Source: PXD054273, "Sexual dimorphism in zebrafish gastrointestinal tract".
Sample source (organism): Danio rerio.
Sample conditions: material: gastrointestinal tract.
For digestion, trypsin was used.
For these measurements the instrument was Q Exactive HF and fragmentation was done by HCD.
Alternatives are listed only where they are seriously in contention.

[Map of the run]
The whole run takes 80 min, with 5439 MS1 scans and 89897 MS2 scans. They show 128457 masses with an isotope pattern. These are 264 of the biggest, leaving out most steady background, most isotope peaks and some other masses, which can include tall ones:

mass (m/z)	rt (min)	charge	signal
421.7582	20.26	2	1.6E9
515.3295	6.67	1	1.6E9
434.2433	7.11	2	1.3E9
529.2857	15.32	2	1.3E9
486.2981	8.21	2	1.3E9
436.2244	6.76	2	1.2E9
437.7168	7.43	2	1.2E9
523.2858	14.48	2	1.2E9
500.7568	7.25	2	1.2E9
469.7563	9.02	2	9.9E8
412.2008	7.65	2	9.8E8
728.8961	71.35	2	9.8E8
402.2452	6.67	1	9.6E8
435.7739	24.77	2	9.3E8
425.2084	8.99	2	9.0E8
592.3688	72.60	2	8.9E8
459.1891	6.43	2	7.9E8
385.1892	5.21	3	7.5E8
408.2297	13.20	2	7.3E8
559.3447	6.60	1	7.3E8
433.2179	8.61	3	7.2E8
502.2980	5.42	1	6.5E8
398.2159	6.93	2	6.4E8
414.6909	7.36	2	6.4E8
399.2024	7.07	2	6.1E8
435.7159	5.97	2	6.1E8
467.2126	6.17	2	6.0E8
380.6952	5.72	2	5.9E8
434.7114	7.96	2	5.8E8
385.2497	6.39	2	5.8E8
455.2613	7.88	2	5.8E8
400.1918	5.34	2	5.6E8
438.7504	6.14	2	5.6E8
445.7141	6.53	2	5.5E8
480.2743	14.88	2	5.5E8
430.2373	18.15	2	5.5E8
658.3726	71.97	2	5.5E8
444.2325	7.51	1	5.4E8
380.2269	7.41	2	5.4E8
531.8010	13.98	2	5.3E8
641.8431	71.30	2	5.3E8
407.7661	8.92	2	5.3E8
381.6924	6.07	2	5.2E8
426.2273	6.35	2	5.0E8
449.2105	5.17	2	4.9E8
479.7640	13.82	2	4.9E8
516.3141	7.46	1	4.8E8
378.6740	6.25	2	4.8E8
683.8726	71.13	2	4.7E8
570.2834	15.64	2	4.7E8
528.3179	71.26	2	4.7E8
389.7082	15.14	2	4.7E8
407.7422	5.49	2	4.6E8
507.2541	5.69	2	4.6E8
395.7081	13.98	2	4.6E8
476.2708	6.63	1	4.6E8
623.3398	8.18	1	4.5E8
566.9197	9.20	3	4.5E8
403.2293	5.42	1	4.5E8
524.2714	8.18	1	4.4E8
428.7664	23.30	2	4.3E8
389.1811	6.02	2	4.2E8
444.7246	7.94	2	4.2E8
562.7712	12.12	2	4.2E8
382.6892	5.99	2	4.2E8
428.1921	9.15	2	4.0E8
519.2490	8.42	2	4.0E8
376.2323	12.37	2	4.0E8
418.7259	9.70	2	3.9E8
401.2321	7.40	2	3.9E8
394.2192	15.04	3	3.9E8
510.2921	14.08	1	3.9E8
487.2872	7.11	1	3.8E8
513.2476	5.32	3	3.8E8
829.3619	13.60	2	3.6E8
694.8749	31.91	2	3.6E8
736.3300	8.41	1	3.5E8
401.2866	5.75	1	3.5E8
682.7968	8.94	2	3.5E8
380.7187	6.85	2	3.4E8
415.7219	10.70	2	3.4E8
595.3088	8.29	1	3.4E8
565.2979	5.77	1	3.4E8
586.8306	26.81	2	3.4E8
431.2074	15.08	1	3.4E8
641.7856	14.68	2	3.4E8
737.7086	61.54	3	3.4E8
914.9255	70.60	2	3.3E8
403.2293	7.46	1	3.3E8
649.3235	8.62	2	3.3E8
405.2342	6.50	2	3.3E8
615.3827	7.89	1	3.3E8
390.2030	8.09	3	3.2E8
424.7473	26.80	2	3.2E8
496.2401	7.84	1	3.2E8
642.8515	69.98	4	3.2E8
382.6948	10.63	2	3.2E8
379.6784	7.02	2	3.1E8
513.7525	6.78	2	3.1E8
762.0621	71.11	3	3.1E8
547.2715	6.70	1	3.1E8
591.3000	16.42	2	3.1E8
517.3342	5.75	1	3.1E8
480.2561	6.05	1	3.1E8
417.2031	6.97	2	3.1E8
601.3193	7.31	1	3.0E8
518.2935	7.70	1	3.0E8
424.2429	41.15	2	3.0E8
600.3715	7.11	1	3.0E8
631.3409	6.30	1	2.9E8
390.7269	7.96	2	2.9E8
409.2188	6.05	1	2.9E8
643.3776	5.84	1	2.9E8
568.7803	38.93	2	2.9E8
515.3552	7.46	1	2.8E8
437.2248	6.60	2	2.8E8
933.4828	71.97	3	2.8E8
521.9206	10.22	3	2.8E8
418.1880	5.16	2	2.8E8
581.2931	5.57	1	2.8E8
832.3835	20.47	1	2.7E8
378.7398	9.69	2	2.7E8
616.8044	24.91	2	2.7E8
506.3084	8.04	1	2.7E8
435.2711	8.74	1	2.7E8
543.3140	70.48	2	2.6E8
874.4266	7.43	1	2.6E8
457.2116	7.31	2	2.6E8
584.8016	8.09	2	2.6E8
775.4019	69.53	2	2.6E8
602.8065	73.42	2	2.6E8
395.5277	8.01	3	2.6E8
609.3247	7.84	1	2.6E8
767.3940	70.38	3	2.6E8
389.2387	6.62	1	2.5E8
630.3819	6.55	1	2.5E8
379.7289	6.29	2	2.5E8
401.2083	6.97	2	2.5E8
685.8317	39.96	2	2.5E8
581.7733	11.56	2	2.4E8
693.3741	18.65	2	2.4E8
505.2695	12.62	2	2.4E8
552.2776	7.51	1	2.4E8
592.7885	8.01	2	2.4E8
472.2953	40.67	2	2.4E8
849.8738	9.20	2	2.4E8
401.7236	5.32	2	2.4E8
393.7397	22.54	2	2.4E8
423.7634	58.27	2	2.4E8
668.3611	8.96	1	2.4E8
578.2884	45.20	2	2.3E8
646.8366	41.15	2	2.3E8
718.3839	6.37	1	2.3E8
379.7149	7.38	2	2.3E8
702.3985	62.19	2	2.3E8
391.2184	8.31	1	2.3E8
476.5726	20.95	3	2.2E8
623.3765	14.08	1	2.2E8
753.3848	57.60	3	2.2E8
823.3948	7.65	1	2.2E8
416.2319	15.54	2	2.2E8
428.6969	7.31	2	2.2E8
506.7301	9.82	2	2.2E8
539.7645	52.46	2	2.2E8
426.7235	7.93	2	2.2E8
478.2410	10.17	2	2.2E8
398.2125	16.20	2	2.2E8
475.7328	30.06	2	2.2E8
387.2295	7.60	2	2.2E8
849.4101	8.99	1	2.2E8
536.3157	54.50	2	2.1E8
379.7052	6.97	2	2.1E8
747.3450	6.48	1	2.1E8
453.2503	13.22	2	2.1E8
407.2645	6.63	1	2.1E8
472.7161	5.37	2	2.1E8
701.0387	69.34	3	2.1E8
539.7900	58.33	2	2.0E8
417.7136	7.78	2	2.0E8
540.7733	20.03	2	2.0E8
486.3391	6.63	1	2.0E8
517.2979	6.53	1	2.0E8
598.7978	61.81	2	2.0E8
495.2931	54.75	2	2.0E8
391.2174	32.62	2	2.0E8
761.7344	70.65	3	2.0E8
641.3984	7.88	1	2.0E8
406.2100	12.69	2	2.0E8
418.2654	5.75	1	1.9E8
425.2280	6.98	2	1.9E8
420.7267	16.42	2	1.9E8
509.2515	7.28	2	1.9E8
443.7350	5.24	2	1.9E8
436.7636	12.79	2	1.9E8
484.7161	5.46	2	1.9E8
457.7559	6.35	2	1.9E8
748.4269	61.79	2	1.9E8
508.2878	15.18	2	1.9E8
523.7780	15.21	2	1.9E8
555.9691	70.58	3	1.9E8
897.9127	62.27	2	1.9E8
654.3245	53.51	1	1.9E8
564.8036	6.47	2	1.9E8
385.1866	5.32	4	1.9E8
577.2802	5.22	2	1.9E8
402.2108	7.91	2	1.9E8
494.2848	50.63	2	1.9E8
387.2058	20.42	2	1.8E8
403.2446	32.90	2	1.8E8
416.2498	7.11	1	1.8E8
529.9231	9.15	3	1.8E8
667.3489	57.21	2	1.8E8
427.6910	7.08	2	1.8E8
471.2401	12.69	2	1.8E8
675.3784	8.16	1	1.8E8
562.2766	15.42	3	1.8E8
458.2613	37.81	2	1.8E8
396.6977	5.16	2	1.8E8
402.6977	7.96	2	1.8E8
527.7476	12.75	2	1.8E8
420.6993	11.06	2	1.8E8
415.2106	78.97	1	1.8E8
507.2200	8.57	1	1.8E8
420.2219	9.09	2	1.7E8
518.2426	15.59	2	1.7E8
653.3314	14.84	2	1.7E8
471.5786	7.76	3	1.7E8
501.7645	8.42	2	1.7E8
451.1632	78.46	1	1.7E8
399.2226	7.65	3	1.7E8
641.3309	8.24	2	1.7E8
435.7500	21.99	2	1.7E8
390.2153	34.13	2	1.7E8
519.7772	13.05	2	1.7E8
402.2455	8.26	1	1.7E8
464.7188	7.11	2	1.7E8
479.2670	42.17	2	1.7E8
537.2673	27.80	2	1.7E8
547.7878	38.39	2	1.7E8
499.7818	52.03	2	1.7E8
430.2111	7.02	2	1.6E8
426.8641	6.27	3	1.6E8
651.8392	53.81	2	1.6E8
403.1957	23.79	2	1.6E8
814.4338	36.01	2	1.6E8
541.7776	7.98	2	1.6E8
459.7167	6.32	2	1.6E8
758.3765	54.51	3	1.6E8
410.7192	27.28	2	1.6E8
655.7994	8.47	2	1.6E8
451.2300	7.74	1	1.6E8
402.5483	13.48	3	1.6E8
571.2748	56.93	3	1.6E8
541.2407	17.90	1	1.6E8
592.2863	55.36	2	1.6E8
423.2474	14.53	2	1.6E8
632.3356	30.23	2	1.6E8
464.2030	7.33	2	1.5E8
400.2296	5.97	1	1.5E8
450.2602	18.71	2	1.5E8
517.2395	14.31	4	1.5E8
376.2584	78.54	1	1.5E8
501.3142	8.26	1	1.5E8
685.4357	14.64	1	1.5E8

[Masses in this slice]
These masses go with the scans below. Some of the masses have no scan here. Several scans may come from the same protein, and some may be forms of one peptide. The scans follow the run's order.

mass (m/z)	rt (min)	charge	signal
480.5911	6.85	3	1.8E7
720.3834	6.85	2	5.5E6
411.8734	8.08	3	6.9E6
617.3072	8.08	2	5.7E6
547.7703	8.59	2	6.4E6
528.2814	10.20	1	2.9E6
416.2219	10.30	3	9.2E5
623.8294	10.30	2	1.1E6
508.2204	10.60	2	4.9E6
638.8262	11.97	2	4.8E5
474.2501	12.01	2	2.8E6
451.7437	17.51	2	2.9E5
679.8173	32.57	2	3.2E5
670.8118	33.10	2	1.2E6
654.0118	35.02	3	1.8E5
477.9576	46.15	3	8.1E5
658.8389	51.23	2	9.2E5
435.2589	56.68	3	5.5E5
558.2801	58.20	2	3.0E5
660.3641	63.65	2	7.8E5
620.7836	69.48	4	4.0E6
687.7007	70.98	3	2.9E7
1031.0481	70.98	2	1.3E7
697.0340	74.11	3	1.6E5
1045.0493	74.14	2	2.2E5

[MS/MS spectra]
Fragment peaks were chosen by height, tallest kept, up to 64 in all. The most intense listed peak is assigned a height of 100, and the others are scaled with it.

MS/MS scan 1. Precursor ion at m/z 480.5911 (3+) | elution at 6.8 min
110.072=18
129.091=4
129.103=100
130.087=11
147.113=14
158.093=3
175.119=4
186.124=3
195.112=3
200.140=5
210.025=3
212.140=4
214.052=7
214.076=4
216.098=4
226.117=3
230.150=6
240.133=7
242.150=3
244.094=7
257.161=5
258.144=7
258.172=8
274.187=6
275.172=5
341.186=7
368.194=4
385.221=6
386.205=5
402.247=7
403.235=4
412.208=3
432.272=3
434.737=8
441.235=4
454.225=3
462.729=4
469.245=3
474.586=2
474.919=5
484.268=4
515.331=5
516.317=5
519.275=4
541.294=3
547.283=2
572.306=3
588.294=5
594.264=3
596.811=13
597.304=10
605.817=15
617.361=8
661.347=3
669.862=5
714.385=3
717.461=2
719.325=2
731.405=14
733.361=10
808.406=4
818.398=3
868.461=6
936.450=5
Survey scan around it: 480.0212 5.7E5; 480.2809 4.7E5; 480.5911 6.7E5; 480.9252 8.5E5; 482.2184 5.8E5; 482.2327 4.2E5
Peak annotations: 147.11 = y1 +K, 275.17 = y2 +Q, 403.24 = y3 +Q, 516.32 = y4 +L, 617.36 = y5 +T, 731.41 = y6 +N, 868.46 = y7 +H, 434.74 = y7 2+, 484.27 = y8 2+ +V, 541.29 = y9 2+ +N, 605.82 = y10 2+ +E, 669.86 = y11 2+ +K, 230.15 = b2 +TK, 572.31 = b5 +ENV, 412.21 = b7 2+ +HN, 462.73 = b8 2+ +T, 519.28 = b9 2+ +L, 129.10 = y1-H2O, 130.09 = y1-NH3, 257.16 = y2-H2O, 258.14 = y2-NH3, 385.22 = y3-H2O, 386.21 = y3-NH3, 714.39 = y6-NH3, 596.81 = y10-H2O 2+, 597.30 = y10-NH3 2+, 661.35 = y11-NH3 2+, 212.14 = b2-H2O, 341.19 = b3-H2O, 474.59 = precursor-H2O 3+, 474.92 = precursor-NH3 3+, 216.10 = int NT, 242.15 = int LQ, 244.09 = int EN, 110.07 = H immonium
Best candidate: TKENVHNTLQQK
Est. probability: 0.99
Source protein: Apolipoprotein Ea (apoea, Q503V2)

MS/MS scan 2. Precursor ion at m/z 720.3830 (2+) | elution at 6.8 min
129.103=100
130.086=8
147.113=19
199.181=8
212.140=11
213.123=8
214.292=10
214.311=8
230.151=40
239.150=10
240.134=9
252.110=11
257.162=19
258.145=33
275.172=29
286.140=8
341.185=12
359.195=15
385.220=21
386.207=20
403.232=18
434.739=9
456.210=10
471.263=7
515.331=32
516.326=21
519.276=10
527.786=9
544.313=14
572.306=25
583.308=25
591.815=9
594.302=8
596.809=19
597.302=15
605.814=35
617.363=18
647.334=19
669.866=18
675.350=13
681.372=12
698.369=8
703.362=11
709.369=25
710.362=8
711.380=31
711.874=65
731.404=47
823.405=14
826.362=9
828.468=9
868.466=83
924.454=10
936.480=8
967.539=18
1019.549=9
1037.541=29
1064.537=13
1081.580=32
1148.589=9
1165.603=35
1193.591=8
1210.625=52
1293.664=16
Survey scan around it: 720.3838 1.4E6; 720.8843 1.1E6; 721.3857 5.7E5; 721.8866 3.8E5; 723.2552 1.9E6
The same neutral mass as scan 1, at another charge and at about the same time. The peaks in common include that scan's y2, y3, y5, y6, y7, y7 2+, y10 2+ and y11 2+.
Peak annotations: 147.11 = y1 +K, 275.17 = y2 +Q, 403.23 = y3 +Q, 617.36 = y5 +TL, 731.40 = y6 +N, 868.47 = y7 +H, 434.74 = y7 2+, 967.54 = y8 +V, 1081.58 = y9 +N, 1210.63 = y10 +E, 605.81 = y10 2+, 669.87 = y11 2+ +K, 230.15 = b2 +TK, 359.20 = b3 +E, 572.31 = b5 +NV, 709.37 = b6 +H, 823.41 = b7 +N, 924.45 = b8 +T, 1037.54 = b9 +L, 519.28 = b9 2+, 1165.60 = b10 +Q, 583.31 = b10 2+, 1293.66 = b11 +Q, 647.33 = b11 2+, 129.10 = y1-H2O, 130.09 = y1-NH3, 257.16 = y2-H2O, 258.15 = y2-NH3, 385.22 = y3-H2O, 386.21 = y3-NH3, 1193.59 = y10-NH3, 596.81 = y10-H2O 2+, 597.30 = y10-NH3 2+, 212.14 = b2-H2O, 213.12 = b2-NH3, 341.19 = b3-H2O, 456.21 = b4-NH3, 544.31 = a5, 681.37 = a6, 711.38 = precursor-H2O 2+, 711.87 = precursor-NH3 2+, 252.11 = int HN
Best candidate: TKENVHNTLQQK
Est. probability: 0.99
Source protein: Apolipoprotein Ea (apoea, Q503V2)

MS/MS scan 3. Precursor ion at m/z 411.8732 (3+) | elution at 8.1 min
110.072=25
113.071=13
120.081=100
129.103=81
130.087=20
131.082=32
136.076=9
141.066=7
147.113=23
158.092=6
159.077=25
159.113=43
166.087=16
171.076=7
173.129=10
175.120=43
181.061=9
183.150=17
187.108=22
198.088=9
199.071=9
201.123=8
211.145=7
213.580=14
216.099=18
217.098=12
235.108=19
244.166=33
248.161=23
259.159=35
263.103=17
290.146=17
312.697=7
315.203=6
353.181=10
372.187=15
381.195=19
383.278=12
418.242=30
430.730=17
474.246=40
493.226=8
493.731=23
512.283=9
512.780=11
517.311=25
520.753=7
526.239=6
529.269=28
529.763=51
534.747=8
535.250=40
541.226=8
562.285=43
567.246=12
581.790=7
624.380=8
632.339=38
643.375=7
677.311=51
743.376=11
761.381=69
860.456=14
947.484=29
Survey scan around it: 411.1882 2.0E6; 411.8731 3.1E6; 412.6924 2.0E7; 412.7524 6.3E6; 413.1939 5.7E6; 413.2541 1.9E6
Peak annotations: 175.12 = y1 +R, 290.15 = y2 +D, 418.24 = y3 +K, 517.31 = y4 +V, 259.16 = y4 2+, 632.34 = y5 +D, 761.38 = y6 +E, 381.20 = y6 2+, 860.46 = y7 +V, 430.73 = y7 2+, 947.48 = y8 +S, 474.25 = y8 2+, 581.79 = y10 2+ +SQ, 159.08 = b2 +AS, 158.09 = y1-NH3, 743.38 = y6-H2O, 372.19 = y6-H2O 2+, 529.27 = y9-H2O 2+, 529.76 = y9-NH3 2+, 141.07 = b2-H2O, 131.08 = a2, 159.11 = int SV-CO, 187.11 = int SV, 198.09 = int SQ-H2O, 216.10 = int SQ
Best candidate: ASQSVEDVKDR
Est. probability: 0.99
Source protein: Apolipoprotein Ea (apoea, Q503V2)

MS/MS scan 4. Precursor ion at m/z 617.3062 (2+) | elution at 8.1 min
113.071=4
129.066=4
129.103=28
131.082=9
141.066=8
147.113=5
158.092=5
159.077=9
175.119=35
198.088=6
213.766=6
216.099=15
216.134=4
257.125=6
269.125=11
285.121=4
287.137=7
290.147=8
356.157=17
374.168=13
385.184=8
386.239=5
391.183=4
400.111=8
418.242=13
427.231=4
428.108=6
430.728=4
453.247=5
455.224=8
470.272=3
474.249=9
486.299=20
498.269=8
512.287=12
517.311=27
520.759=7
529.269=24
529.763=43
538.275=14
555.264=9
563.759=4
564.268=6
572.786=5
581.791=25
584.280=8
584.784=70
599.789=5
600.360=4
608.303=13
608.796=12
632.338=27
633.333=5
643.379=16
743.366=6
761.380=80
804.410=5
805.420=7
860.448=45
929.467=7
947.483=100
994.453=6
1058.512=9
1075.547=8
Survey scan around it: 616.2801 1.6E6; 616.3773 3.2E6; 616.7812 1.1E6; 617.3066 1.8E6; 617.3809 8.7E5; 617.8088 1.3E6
The same neutral mass as scan 3, at another charge and at about the same time. Shared peaks include that scan's y4, y5, y6, y7, y7 2+, y8, y8 2+ and y10 2+.
Peak annotations: 175.12 = y1 +R, 290.15 = y2 +D, 418.24 = y3 +K, 517.31 = y4 +V, 632.34 = y5 +D, 761.38 = y6 +E, 860.45 = y7 +V, 430.73 = y7 2+, 947.48 = y8 +S, 474.25 = y8 2+, 1075.55 = y9 +Q, 538.28 = y9 2+, 581.79 = y10 2+ +S, 159.08 = b2 +AS, 287.14 = b3 +Q, 374.17 = b4 +S, 158.09 = y1-NH3, 743.37 = y6-H2O, 929.47 = y8-H2O, 1058.51 = y9-NH3, 529.27 = y9-H2O 2+, 529.76 = y9-NH3 2+, 572.79 = y10-H2O 2+, 141.07 = b2-H2O, 269.13 = b3-H2O, 356.16 = b4-H2O, 455.22 = b5-H2O, 131.08 = a2, 608.30 = precursor-H2O 2+, 608.80 = precursor-NH3 2+, 198.09 = int SQ-H2O, 216.10 = int SQ
Best candidate: ASQSVEDVKDR
Est. probability: 0.99
Source protein: Apolipoprotein Ea (apoea, Q503V2)

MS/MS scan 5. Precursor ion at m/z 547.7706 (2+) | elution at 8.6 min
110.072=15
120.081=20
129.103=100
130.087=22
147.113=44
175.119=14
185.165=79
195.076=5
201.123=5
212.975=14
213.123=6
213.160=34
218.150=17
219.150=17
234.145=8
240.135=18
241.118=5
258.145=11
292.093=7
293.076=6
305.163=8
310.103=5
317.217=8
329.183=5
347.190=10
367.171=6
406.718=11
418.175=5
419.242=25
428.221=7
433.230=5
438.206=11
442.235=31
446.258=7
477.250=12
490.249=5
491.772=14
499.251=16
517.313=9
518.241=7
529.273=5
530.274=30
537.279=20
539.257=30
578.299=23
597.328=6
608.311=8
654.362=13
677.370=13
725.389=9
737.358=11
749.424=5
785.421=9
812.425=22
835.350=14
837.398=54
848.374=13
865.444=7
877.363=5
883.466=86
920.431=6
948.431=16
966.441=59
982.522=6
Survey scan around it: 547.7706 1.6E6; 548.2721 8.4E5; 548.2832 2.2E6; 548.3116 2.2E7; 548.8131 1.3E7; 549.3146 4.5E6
Peak annotations: 147.11 = y1 +K, 317.22 = y3 +GL, 477.25 = y4 +C(cam), 578.30 = y5 +T, 677.37 = y6 +V, 837.40 = y7 +C(cam), 966.44 = y8 +E, 258.15 = b2 +KE, 418.18 = b3 +C(cam), 835.35 = b7, 948.43 = b8 +L, 129.10 = y1-H2O, 130.09 = y1-NH3, 240.14 = b2-H2O, 241.12 = b2-NH3, 920.43 = a8, 539.26 = precursor-NH3 2+
Best candidate: KEC(cam)VTC(cam)GLK
Est. probability: 0.99
Source protein: Tetraspanin-31 (tspan31, Q7ZUB3)
Looks chimeric with: LVASAHAVAEK, 2+, precursor 548.31. Ions: 213.16 = b2, 347.19 = y3, 654.36 = y6, 812.43 = y8, 883.47 = y9

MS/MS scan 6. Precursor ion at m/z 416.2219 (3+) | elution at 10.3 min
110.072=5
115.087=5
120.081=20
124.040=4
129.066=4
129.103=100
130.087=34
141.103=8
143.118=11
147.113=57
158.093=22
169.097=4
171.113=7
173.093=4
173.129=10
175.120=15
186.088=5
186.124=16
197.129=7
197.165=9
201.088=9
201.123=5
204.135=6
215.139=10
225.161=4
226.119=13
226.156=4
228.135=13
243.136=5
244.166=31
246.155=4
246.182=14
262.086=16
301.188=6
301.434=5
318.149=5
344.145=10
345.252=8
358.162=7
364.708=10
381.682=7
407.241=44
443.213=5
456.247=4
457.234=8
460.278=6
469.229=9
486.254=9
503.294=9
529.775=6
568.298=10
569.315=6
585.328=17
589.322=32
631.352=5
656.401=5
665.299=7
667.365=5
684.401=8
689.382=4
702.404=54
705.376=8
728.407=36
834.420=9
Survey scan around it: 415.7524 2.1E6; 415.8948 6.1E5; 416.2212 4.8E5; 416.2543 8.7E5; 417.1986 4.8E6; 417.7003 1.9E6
Peak annotations: 147.11 = y1 +K, 705.38 = y6, 834.42 = y7 +E, 171.11 = b2 +VA, 486.25 = b9 2+, 129.10 = y1-H2O, 130.09 = y1-NH3, 529.78 = y9-H2O 2+, 143.12 = a2
Best candidate: VAEIETAEKEK
Est. probability: 0.99
Source protein: T-complex protein 1 subunit beta (cct2, Q6PBW6)

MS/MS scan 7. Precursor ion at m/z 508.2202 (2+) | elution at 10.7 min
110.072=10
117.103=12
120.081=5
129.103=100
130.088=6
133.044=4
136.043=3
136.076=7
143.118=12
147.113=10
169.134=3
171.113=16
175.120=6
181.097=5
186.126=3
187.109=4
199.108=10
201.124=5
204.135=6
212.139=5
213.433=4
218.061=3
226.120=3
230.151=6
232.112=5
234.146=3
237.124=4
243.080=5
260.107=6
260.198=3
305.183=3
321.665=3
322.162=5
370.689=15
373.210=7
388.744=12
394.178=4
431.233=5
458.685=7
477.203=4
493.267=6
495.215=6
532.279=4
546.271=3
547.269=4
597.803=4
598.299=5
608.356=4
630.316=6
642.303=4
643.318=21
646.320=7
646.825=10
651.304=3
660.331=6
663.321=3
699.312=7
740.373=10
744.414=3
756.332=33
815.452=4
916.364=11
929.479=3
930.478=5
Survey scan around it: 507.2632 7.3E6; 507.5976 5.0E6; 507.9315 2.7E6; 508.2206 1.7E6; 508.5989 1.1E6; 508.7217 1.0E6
Peak annotations: 147.11 = y1 +K, 234.15 = y2 +S, 394.18 = y3 +C(cam), 495.22 = y4 +T, 642.30 = y5 +F, 699.31 = y6 +G, 756.33 = y7 +G, 916.36 = y8 +C(cam), 458.69 = y8 2+, 260.11 = b2 +VC(cam), 129.10 = y1-H2O, 130.09 = y1-NH3, 232.11 = a2, 120.08 = F immonium, 133.04 = C(cam) immonium
Best candidate: VC(cam)GGFTC(cam)SK
Est. probability: 0.99
Source protein: Tetraspanin-31 (tspan31, Q7ZUB3)

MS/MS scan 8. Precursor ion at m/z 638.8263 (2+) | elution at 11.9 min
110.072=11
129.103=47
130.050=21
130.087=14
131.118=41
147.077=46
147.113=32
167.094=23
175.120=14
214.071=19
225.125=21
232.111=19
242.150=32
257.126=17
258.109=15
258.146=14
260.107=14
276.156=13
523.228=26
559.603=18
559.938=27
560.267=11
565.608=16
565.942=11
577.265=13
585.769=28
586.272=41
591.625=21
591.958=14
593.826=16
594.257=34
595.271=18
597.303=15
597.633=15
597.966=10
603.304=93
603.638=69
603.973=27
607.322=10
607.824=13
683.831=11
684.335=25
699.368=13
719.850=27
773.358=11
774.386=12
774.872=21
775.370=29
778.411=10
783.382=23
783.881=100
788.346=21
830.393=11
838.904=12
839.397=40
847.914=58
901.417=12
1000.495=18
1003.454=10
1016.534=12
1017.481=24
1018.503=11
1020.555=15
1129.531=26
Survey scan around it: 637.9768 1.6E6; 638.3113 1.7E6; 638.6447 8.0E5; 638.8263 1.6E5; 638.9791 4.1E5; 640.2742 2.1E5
Peak annotations: 147.11 = y1 +K, 276.16 = y2 +E, 1016.53 = y8, 260.11 = b2 +MQ, 773.36 = b6, 901.42 = b7 +Q, 1000.50 = b8 +V, 1129.53 = b9 +E, 129.10 = y1-H2O, 130.09 = y1-NH3, 258.15 = y2-H2O, 232.11 = a2
Best candidate: MQELRDQVEK as its M+1 isotope
Est. probability: 0.65
Source protein: Apolipoprotein Ea (apoea, Q503V2), if the peptide is right

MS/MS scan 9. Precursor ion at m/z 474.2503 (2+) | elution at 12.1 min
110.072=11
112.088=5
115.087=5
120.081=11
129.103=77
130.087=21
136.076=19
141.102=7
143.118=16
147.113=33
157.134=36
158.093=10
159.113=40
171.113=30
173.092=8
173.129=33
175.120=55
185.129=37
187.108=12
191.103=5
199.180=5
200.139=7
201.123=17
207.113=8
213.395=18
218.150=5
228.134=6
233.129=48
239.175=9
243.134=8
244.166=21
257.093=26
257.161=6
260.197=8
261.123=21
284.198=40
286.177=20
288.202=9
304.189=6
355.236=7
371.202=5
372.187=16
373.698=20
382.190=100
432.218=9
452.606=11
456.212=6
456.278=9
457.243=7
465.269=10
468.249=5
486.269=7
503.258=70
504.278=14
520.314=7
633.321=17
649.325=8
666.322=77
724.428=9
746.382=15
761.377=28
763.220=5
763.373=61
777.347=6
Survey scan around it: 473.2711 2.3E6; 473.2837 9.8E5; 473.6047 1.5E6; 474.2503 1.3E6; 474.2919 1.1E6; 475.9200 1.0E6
Peak annotations: 175.12 = y1 +R, 432.22 = y3 +QE, 503.26 = y4 +A, 666.32 = y5 +Y, 763.37 = y6 +P, 382.19 = y6 2+, 185.13 = b2 +LA, 158.09 = y1-NH3, 157.13 = a2, 112.09 = R-NH3 immonium, 136.08 = Y immonium
Best candidate: LAPYAQER
Est. probability: 0.98
Source protein: Apolipoprotein Ea (apoea, Q503V2)

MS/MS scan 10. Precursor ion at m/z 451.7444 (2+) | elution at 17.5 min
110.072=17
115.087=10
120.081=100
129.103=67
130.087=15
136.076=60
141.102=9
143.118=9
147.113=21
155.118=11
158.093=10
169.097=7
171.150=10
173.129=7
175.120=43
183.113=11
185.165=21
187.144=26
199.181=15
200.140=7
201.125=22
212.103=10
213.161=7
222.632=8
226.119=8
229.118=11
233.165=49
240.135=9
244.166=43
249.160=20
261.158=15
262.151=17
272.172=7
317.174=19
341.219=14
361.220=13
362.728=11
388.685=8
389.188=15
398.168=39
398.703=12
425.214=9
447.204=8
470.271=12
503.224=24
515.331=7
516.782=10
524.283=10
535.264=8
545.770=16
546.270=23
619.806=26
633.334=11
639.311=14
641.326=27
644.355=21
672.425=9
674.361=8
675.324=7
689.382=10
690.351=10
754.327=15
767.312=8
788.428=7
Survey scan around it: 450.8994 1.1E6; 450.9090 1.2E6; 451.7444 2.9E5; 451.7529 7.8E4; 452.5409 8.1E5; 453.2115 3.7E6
Peak annotations: none made
Best candidate: not identified

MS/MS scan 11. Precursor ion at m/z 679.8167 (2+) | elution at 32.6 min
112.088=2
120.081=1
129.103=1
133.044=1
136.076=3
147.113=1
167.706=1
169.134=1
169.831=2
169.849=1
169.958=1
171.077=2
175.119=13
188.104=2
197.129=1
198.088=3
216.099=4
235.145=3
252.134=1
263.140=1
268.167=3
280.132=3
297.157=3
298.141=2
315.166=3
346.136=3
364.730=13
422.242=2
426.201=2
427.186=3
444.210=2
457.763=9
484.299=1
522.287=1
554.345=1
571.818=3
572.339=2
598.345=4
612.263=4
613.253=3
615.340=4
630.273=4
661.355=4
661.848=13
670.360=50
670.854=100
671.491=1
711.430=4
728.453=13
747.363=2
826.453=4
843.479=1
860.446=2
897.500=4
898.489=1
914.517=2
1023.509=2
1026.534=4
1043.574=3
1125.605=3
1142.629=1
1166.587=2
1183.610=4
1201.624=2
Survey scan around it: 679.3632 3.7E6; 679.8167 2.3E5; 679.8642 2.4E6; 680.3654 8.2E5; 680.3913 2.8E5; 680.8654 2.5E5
Peak annotations: 175.12 = y1 +R, 747.36 = y6, 860.45 = y7 +L, 1023.51 = y8 +Y, 612.26 = b5, 171.08 = b2-CH4SO, 112.09 = R-NH3 immonium, 136.08 = Y immonium
Best candidate: M(ox)STYLEEVQSR
Est. probability: 0.90
Source protein: Apolipoprotein Ea (apoea, Q503V2)
Looks chimeric with: QSVEADINGLRR, 2+, precursor 679.36. Ions: 216.10 = b2, 315.17 = b3, 444.21 = b4, 630.27 = b6, 728.45 = y6, 843.48 = y7, 914.52 = y8, 1142.63 = y10, 1183.61 = b11

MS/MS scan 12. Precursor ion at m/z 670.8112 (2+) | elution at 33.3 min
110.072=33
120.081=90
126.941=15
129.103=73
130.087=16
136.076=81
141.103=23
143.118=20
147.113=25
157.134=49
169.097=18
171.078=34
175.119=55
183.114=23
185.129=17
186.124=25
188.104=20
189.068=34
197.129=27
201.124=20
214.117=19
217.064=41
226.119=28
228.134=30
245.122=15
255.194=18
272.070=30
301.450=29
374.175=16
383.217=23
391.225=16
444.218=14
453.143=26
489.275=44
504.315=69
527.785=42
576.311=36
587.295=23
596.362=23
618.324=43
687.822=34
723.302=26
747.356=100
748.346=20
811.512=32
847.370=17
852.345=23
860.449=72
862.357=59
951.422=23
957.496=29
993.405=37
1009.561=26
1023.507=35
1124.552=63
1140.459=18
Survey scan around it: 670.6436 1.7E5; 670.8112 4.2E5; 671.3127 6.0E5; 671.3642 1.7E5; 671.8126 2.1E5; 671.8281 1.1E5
Relative to scan 11, the neutral mass is about 18.01 Da lighter. Shared peaks include that scan's y1, y6, y7 and y8.
Peak annotations: 175.12 = y1 +R, 489.28 = y4 +VQS, 618.32 = y5 +E, 747.36 = y6 +E, 860.45 = y7 +L, 1023.51 = y8 +Y, 1124.55 = y9 +T, 217.06 = b2 +M(ox)S(-h2o), 723.30 = b6, 852.35 = b7 +E, 951.42 = b8 +V, 245.12 = y2-NH3, 189.07 = a2, 136.08 = Y immonium
Best candidate: M(ox)S(-h2o)TYLEEVQSR
Est. probability: 0.85
Source protein: Apolipoprotein Ea (apoea, Q503V2)

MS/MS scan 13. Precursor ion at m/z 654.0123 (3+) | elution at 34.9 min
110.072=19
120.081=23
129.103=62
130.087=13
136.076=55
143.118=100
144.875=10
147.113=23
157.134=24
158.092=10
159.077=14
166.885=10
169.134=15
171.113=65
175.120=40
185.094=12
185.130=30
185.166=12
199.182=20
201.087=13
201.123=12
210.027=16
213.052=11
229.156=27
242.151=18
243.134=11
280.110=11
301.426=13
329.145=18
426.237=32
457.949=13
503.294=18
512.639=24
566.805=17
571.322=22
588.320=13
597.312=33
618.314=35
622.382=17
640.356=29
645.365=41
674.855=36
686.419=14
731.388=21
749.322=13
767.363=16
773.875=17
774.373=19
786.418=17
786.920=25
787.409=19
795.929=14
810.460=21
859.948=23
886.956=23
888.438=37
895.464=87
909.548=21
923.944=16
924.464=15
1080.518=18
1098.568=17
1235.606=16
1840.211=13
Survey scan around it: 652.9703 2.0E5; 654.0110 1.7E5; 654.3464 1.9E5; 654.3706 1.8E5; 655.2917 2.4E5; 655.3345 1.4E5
Peak annotations: 175.12 = y1 +R, 503.29 = y4 +TQV, 640.36 = y5 +H, 810.46 = y7 +GL, 1098.57 = y9 +C(cam)Q, 1235.61 = y10 +H, 618.31 = y10 2+, 674.86 = y11 2+ +L, 731.39 = y12 2+ +I, 859.95 = y14 2+ +EQ, 895.46 = y15 2+ +A, 597.31 = y15 3+, 171.11 = b2 +AV, 242.15 = b3 +A, 158.09 = y1-NH3, 786.42 = y13-H2O 2+, 786.92 = y13-NH3 2+, 886.96 = y15-NH3 2+, 143.12 = a2, 201.09 = int AE, 329.15 = int AEQ, 110.07 = H immonium
Best candidate: AVAEQILHC(cam)QGLHTQVR
Est. probability: 0.99
Source protein: OTU domain-containing protein 4 (otud4, A0A8M1P7L2)

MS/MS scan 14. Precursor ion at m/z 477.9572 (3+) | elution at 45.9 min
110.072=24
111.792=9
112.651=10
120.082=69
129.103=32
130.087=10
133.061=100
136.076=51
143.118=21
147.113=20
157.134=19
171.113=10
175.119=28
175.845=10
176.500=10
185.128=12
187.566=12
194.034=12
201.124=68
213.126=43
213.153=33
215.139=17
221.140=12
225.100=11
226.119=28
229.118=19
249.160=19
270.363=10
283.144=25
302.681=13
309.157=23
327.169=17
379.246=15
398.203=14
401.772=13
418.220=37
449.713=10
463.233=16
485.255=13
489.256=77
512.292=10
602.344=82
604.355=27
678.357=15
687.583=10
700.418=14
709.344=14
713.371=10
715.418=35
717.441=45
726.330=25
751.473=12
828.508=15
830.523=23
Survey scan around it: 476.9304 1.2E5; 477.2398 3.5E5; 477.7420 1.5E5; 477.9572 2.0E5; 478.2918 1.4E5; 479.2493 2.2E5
Peak annotations: 175.12 = y1 +R, 418.22 = y3 +GW, 489.26 = y4 +A, 602.34 = y5 +I, 715.42 = y6 +I, 828.51 = y7 +I, 379.25 = b3 +KIH, 604.36 = b5 +PQ, 302.68 = b5 2+, 717.44 = b6 +I, 830.52 = b7 +I, 700.42 = b6-NH3, 110.07 = H immonium
Best candidate: KIHPQIIIAGWR
Est. probability: 0.99
Source protein: T-complex protein 1 subunit beta (cct2, Q6PBW6)

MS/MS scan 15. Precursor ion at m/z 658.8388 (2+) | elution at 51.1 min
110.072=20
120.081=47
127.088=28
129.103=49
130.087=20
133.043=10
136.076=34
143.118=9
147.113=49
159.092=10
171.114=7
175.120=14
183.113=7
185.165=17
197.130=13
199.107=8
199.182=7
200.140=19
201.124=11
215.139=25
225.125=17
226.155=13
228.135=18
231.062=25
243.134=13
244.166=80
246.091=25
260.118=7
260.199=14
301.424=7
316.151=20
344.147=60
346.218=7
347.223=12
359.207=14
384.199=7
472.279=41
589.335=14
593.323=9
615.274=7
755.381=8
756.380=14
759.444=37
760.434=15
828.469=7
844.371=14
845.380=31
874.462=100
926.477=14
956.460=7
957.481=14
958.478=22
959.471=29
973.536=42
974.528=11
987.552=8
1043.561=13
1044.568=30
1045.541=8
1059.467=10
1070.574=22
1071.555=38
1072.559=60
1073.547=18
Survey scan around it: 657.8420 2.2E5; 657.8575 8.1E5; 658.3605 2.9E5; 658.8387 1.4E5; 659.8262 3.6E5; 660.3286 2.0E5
Peak annotations: 147.11 = y1 +K, 260.20 = y2 +I, 347.22 = y3 +S, 589.34 = y5 +NQ, 759.44 = y7 +GL, 874.46 = y8 +D, 973.54 = y9 +V, 231.06 = b2 +DD, 344.15 = b3 +L, 615.27 = b6 +VDG, 129.10 = y1-H2O, 130.09 = y1-NH3, 316.15 = a3
Best candidate: DDLVDGLNQSIK
Est. probability: 0.99
Source protein: Tetraspanin (zgc:64051, Q7T376)

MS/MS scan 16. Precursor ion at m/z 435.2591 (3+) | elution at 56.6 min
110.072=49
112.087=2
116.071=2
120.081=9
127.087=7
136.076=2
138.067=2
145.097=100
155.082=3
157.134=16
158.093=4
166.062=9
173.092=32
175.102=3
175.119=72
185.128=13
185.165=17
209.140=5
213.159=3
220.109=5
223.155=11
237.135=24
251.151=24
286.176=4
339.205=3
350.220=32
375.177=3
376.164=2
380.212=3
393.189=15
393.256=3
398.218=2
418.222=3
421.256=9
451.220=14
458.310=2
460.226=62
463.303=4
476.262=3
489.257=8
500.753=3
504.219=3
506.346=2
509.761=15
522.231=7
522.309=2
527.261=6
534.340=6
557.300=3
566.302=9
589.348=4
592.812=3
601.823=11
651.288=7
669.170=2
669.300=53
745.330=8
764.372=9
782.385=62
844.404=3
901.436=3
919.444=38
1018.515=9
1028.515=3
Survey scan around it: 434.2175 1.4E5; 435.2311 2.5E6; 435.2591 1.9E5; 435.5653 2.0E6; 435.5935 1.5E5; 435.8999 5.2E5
Against scan 14, the neutral mass is about 128.09 Da lighter. Recurring here: scan 14's y1, y3 and y4. Moved by the same mass: scan 14's b3 to 251.15 (b2 here), b5 to 476.26 (b4 here), b6 to 589.35 (b5 here).
Peak annotations: 175.12 = y1 +R, 418.22 = y3 +GW, 489.26 = y4 +A, 251.15 = b2 +IH, 476.26 = b4 +PQ, 589.35 = b5 +I, 158.09 = y1-NH3, 223.16 = a2, 339.21 = int PQI, 110.07 = H immonium, 112.09 = R-NH3 immonium
Best candidate: IHPQIIIAGWR
Est. probability: 0.95
Source protein: T-complex protein 1 subunit beta (cct2, Q6PBW6)

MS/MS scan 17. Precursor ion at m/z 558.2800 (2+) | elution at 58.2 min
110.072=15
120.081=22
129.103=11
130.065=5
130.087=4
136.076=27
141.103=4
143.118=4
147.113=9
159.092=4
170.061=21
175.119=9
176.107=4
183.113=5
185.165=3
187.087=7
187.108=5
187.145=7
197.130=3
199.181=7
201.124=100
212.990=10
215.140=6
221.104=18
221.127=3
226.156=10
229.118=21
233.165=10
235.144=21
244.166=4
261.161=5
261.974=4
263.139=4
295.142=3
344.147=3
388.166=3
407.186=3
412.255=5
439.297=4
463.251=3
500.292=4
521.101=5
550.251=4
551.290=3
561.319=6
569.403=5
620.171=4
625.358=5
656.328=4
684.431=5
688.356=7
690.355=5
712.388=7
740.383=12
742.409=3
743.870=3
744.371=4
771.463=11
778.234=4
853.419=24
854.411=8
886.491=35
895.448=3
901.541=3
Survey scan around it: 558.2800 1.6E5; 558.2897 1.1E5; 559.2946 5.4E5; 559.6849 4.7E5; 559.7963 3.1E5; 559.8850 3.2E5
Peak annotations: 175.12 = y1 +R, 561.32 = y4 +SWL, 690.36 = y5 +E, 853.42 = y6 +Y, 263.14 = b2 +YV, 235.14 = a2, 136.08 = Y immonium, 159.09 = W immonium
Best candidate: YVYESWLR
Est. probability: 0.60
Source protein: CMP-N-acetylneuraminate-beta-galactosamide-alpha-2,3-sialyltransferase 1 (st3gal1, A0A8M9PGY1), if the peptide is right

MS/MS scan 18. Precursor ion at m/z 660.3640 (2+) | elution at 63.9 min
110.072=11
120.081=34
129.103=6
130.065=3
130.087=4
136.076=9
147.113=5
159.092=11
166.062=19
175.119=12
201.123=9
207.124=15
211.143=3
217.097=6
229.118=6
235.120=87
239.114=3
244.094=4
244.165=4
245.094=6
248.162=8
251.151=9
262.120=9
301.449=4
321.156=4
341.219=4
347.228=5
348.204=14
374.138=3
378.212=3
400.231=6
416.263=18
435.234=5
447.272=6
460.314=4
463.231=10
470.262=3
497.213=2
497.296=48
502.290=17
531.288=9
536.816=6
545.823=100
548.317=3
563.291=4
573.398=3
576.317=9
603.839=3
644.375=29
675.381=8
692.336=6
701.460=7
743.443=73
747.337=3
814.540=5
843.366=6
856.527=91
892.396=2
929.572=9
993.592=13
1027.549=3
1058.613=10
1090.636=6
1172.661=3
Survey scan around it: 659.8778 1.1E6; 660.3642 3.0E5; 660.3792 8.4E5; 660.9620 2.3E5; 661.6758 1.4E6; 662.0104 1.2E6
Peak annotations: 147.11 = y1 +K, 248.16 = y2 +T, 347.23 = y3 +V, 460.31 = y4 +L, 573.40 = y5 +L, 701.46 = y6 +Q, 814.54 = y7 +L, 929.57 = y8 +D, 1058.61 = y9 +E, 1172.66 = y10 +N, 262.12 = b2 +FN, 747.34 = b6, 129.10 = y1-H2O, 130.09 = y1-NH3, 245.09 = b2-NH3, 374.14 = b3-NH3, 120.08 = F immonium
Best candidate: FNEDLQLLVTK
Est. probability: 0.90
Source protein: Apolipoprotein Ea (apoea, Q503V2)
Looks chimeric with: LDPHLVLDQLR, 2+, precursor 659.88. Ions: 175.12 = y1, 229.12 = b2, 416.26 = y3, 463.23 = b4, 531.29 = y4, 576.32 = b5, 644.38 = y5, 675.38 = b6, 743.44 = y6, 856.53 = y7, 993.59 = y8, 1090.64 = y9

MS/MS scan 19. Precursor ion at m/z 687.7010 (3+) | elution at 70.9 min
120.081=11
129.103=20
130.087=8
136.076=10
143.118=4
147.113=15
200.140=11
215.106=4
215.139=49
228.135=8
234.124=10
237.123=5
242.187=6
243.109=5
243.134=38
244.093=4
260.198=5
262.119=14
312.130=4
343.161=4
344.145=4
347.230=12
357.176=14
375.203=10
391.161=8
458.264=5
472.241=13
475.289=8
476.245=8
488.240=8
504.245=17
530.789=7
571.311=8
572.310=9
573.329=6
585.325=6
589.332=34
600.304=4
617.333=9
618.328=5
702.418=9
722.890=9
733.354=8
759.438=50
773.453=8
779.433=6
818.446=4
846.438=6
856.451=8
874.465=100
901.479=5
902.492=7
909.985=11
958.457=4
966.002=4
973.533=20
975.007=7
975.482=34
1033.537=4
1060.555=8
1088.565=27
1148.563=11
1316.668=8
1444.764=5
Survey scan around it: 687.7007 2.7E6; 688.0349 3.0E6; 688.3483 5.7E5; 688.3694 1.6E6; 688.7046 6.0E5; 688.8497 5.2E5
Against scan 15, this peptide measures about 744.42 Da heavier. Shared peaks include scan 15's y1, y2, y3, y5, y7, y8 and y9. Shifted by that mass: that scan's b2 to 975.48 (b8 here), b3 to 1088.57 (b9 here).
Peak annotations: 147.11 = y1 +K, 260.20 = y2 +I, 347.23 = y3 +S, 475.29 = y4 +Q, 589.33 = y5 +N, 702.42 = y6 +L, 759.44 = y7 +G, 874.47 = y8 +D, 973.53 = y9 +V, 1316.67 = y12 +DDL, 1444.76 = y13 +K, 722.89 = y13 2+, 779.43 = y14 2+ +I, 909.99 = y16 2+ +NF, 243.13 = b2 +IE, 357.18 = b3 +N, 504.25 = b4 +F, 617.33 = b5 +I, 975.48 = b8 +KDD, 488.24 = b8 2+, 1088.57 = b9 +L, 129.10 = y1-H2O, 130.09 = y1-NH3, 242.19 = y2-H2O, 458.26 = y4-NH3, 572.31 = y5-NH3, 856.45 = y8-H2O, 901.48 = y16-NH3 2+, 966.00 = y17-NH3 2+, 600.30 = b5-NH3, 958.46 = b8-NH3, 215.14 = a2, 200.14 = int LN-CO, 228.14 = int LN, 234.12 = int NF-CO, 243.11 = int NQ, 244.09 = int EN, 262.12 = int NF, 344.15 = int DDL, 375.20 = int NFI, 391.16 = int ENF, 472.24 = int IKDD, 120.08 = F immonium
Best candidate: IENFIKDDLVDGLNQSIK
Est. probability: 0.99
Source protein: Tetraspanin (zgc:64051, Q7T376)

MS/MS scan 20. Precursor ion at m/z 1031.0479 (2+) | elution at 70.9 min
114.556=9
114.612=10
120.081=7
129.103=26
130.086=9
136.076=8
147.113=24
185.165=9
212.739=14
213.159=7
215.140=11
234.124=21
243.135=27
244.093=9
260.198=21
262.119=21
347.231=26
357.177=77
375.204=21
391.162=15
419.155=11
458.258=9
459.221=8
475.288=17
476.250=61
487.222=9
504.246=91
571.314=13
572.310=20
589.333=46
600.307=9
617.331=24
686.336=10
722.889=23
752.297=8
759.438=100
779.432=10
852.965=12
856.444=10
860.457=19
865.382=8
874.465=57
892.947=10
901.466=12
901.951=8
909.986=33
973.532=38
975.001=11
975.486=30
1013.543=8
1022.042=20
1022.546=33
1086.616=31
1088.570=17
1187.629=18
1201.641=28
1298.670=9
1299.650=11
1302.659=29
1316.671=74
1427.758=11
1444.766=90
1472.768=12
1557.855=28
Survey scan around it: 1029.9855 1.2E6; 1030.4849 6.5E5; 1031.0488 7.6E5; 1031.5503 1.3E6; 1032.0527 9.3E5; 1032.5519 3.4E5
Same neutral mass as scan 19, at another charge and at about the same time. Recurring here: scan 19's y7, y8, y9, y12, y13, y13 2+, y14 2+ and y16 2+.
Peak annotations: 147.11 = y1 +K, 260.20 = y2 +I, 347.23 = y3 +S, 475.29 = y4 +Q, 589.33 = y5 +N, 759.44 = y7 +GL, 874.47 = y8 +D, 973.53 = y9 +V, 1086.62 = y10 +L, 1201.64 = y11 +D, 1316.67 = y12 +D, 1444.77 = y13 +K, 722.89 = y13 2+, 1557.86 = y14 +I, 779.43 = y14 2+, 852.97 = y15 2+ +F, 909.99 = y16 2+ +N, 243.14 = b2 +IE, 357.18 = b3 +N, 504.25 = b4 +F, 617.33 = b5 +I, 860.46 = b7 +KD, 975.49 = b8 +D, 1088.57 = b9 +L, 1187.63 = b10 +V, 1302.66 = b11 +D, 1472.77 = b13 +GL, 129.10 = y1-H2O, 130.09 = y1-NH3, 458.26 = y4-NH3, 572.31 = y5-NH3, 1298.67 = y12-H2O, 1299.65 = y12-NH3, 487.22 = b4-NH3, 600.31 = b5-NH3, 892.95 = b16-NH3 2+, 215.14 = a2, 476.25 = a4, 1022.04 = precursor-H2O 2+, 1022.55 = precursor-NH3 2+, 185.17 = int LV-CO, 213.16 = int LV, 234.12 = int NF-CO, 244.09 = int EN, 262.12 = int NF, 375.20 = int NFI, 391.16 = int ENF, 120.08 = F immonium
Best candidate: IENFIKDDLVDGLNQSIK
Est. probability: 0.99
Source protein: Tetraspanin (zgc:64051, Q7T376)

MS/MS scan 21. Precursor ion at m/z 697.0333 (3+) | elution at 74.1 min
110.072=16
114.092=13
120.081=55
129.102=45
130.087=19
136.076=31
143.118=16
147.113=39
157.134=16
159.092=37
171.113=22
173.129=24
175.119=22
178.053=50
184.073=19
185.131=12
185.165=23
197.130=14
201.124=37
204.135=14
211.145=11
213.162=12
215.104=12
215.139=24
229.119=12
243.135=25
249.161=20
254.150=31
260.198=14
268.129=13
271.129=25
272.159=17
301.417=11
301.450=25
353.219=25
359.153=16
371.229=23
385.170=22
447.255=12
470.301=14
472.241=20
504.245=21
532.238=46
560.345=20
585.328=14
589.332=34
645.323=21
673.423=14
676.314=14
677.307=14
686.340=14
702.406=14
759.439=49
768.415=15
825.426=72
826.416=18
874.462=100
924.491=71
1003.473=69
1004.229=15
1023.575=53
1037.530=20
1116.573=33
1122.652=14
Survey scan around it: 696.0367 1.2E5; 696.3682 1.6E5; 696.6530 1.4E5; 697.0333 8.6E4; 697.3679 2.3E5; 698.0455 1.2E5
Against scan 20, the neutral mass is about 28.00 Da heavier. The peaks in common include scan 20's y1, y2, y5, y7 and y8. Shifted by that mass: scan 20's b2 to 271.13, b3 to 385.17, b4 to 532.24, b5 to 645.32, b8 to 1003.47.
Peak annotations: 147.11 = y1 +K, 260.20 = y2 +I, 589.33 = y5 +NQS, 702.41 = y6 +L, 759.44 = y7 +G, 874.46 = y8 +D, 271.13 = b2 +(fo)-IE, 385.17 = b3 +N, 532.24 = b4 +F, 645.32 = b5 +I, 1003.47 = b8 +KDD, 1116.57 = b9 +L, 129.10 = y1-H2O, 130.09 = y1-NH3, 114.09 = a1, 243.14 = a2, 504.25 = a4, 472.24 = int IKDD, 120.08 = F immonium
Best candidate: (fo)-IENFIKDDLVDGLNQSIK
Est. probability: 0.90
Source protein: Tetraspanin (zgc:64051, Q7T376)

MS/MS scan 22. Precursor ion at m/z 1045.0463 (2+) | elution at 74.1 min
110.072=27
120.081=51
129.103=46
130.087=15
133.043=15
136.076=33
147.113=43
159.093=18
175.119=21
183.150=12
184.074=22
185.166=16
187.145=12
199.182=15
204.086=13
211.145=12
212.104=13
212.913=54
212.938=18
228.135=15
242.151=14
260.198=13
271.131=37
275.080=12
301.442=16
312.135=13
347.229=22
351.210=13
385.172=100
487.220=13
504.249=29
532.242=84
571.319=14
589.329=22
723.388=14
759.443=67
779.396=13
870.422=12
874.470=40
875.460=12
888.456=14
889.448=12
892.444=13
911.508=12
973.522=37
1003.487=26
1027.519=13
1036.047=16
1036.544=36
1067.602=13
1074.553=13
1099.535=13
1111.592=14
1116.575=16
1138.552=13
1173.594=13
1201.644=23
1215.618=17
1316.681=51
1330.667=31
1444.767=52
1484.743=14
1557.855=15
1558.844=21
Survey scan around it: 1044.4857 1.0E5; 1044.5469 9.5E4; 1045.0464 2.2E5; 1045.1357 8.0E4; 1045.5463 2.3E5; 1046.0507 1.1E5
The same neutral mass as scan 21, in a different charge state and at about the same time. Recurring here: that scan's b4, b8, b9, y1, y2, y5, y7 and y8.
Peak annotations: 147.11 = y1 +K, 260.20 = y2 +I, 347.23 = y3 +S, 589.33 = y5 +NQ, 759.44 = y7 +GL, 874.47 = y8 +D, 973.52 = y9 +V, 1201.64 = y11 +DL, 1316.68 = y12 +D, 1444.77 = y13 +K, 1557.86 = y14 +I, 271.13 = b2 +(fo)-IE, 385.17 = b3 +N, 532.24 = b4 +F, 888.46 = b7 +IKD, 1003.49 = b8 +D, 1116.58 = b9 +L, 1215.62 = b10 +V, 1330.67 = b11 +D, 129.10 = y1-H2O, 130.09 = y1-NH3, 571.32 = y5-H2O, 870.42 = b7-H2O, 1099.54 = b9-NH3, 504.25 = a4, 1036.05 = precursor-H2O 2+, 1036.54 = precursor-NH3 2+, 228.14 = int LN, 120.08 = F immonium
Best candidate: (fo)-IENFIKDDLVDGLNQSIK
Est. probability: 0.85
Source protein: Tetraspanin (zgc:64051, Q7T376)

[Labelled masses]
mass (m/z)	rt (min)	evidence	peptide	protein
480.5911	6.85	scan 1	TKENVHNTLQQK	apoea
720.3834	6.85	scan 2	TKENVHNTLQQK	apoea
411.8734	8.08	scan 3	ASQSVEDVKDR	apoea
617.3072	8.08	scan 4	ASQSVEDVKDR	apoea
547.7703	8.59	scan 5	KEC(cam)VTC(cam)GLK	tspan31
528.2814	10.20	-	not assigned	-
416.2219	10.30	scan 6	VAEIETAEKEK	cct2
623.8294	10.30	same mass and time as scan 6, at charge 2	VAEIETAEKEK	cct2
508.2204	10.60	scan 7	VC(cam)GGFTC(cam)SK	tspan31
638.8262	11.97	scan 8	MQELRDQVEK as its M+1 isotope (uncertain)	apoea, if the peptide is right
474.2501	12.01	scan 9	LAPYAQER	apoea
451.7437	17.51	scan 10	not assigned	-
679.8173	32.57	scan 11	M(ox)STYLEEVQSR	apoea
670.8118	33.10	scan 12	M(ox)S(-h2o)TYLEEVQSR	apoea
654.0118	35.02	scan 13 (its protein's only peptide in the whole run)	AVAEQILHC(cam)QGLHTQVR	otud4 (rests on one peptide)
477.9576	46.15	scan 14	KIHPQIIIAGWR	cct2
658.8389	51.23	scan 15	DDLVDGLNQSIK	Tetraspanin (Q7T376)
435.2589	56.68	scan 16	IHPQIIIAGWR	cct2
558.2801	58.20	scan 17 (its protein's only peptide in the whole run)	YVYESWLR (uncertain)	st3gal1, if the peptide is right (rests on one peptide)
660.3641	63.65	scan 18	FNEDLQLLVTK	apoea
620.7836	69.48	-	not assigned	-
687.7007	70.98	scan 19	IENFIKDDLVDGLNQSIK	Tetraspanin (Q7T376)
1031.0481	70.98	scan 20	IENFIKDDLVDGLNQSIK	Tetraspanin (Q7T376)
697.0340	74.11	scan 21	(fo)-IENFIKDDLVDGLNQSIK	Tetraspanin (Q7T376)
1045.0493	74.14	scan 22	(fo)-IENFIKDDLVDGLNQSIK	Tetraspanin (Q7T376)

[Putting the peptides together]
- Scans 1, 2, 3, 4, 9, 11, 12 and 18: 5 peptides of Apolipoprotein Ea (apoea, Q503V2). These scans cover residues 86-93, 97-107, 163-184 and 232-243 of its 269 residues. Scan 8 may belong here too.
- Scans 5 and 7: 2 peptides of Tetraspanin-31 (tspan31, Q7ZUB3). These scans cover residues 2-10 and 157-165 of its 212 residues.
- Scans 6, 14 and 16: 3 peptides of T-complex protein 1 subunit beta (cct2, Q6PBW6). These scans cover residues 120-131 and 264-274 of its 535 residues.
- Scans 15, 19, 20, 21 and 22: 2 peptides of Tetraspanin (zgc:64051, Q7T376). These scans cover residues 107-124 of its 221 residues.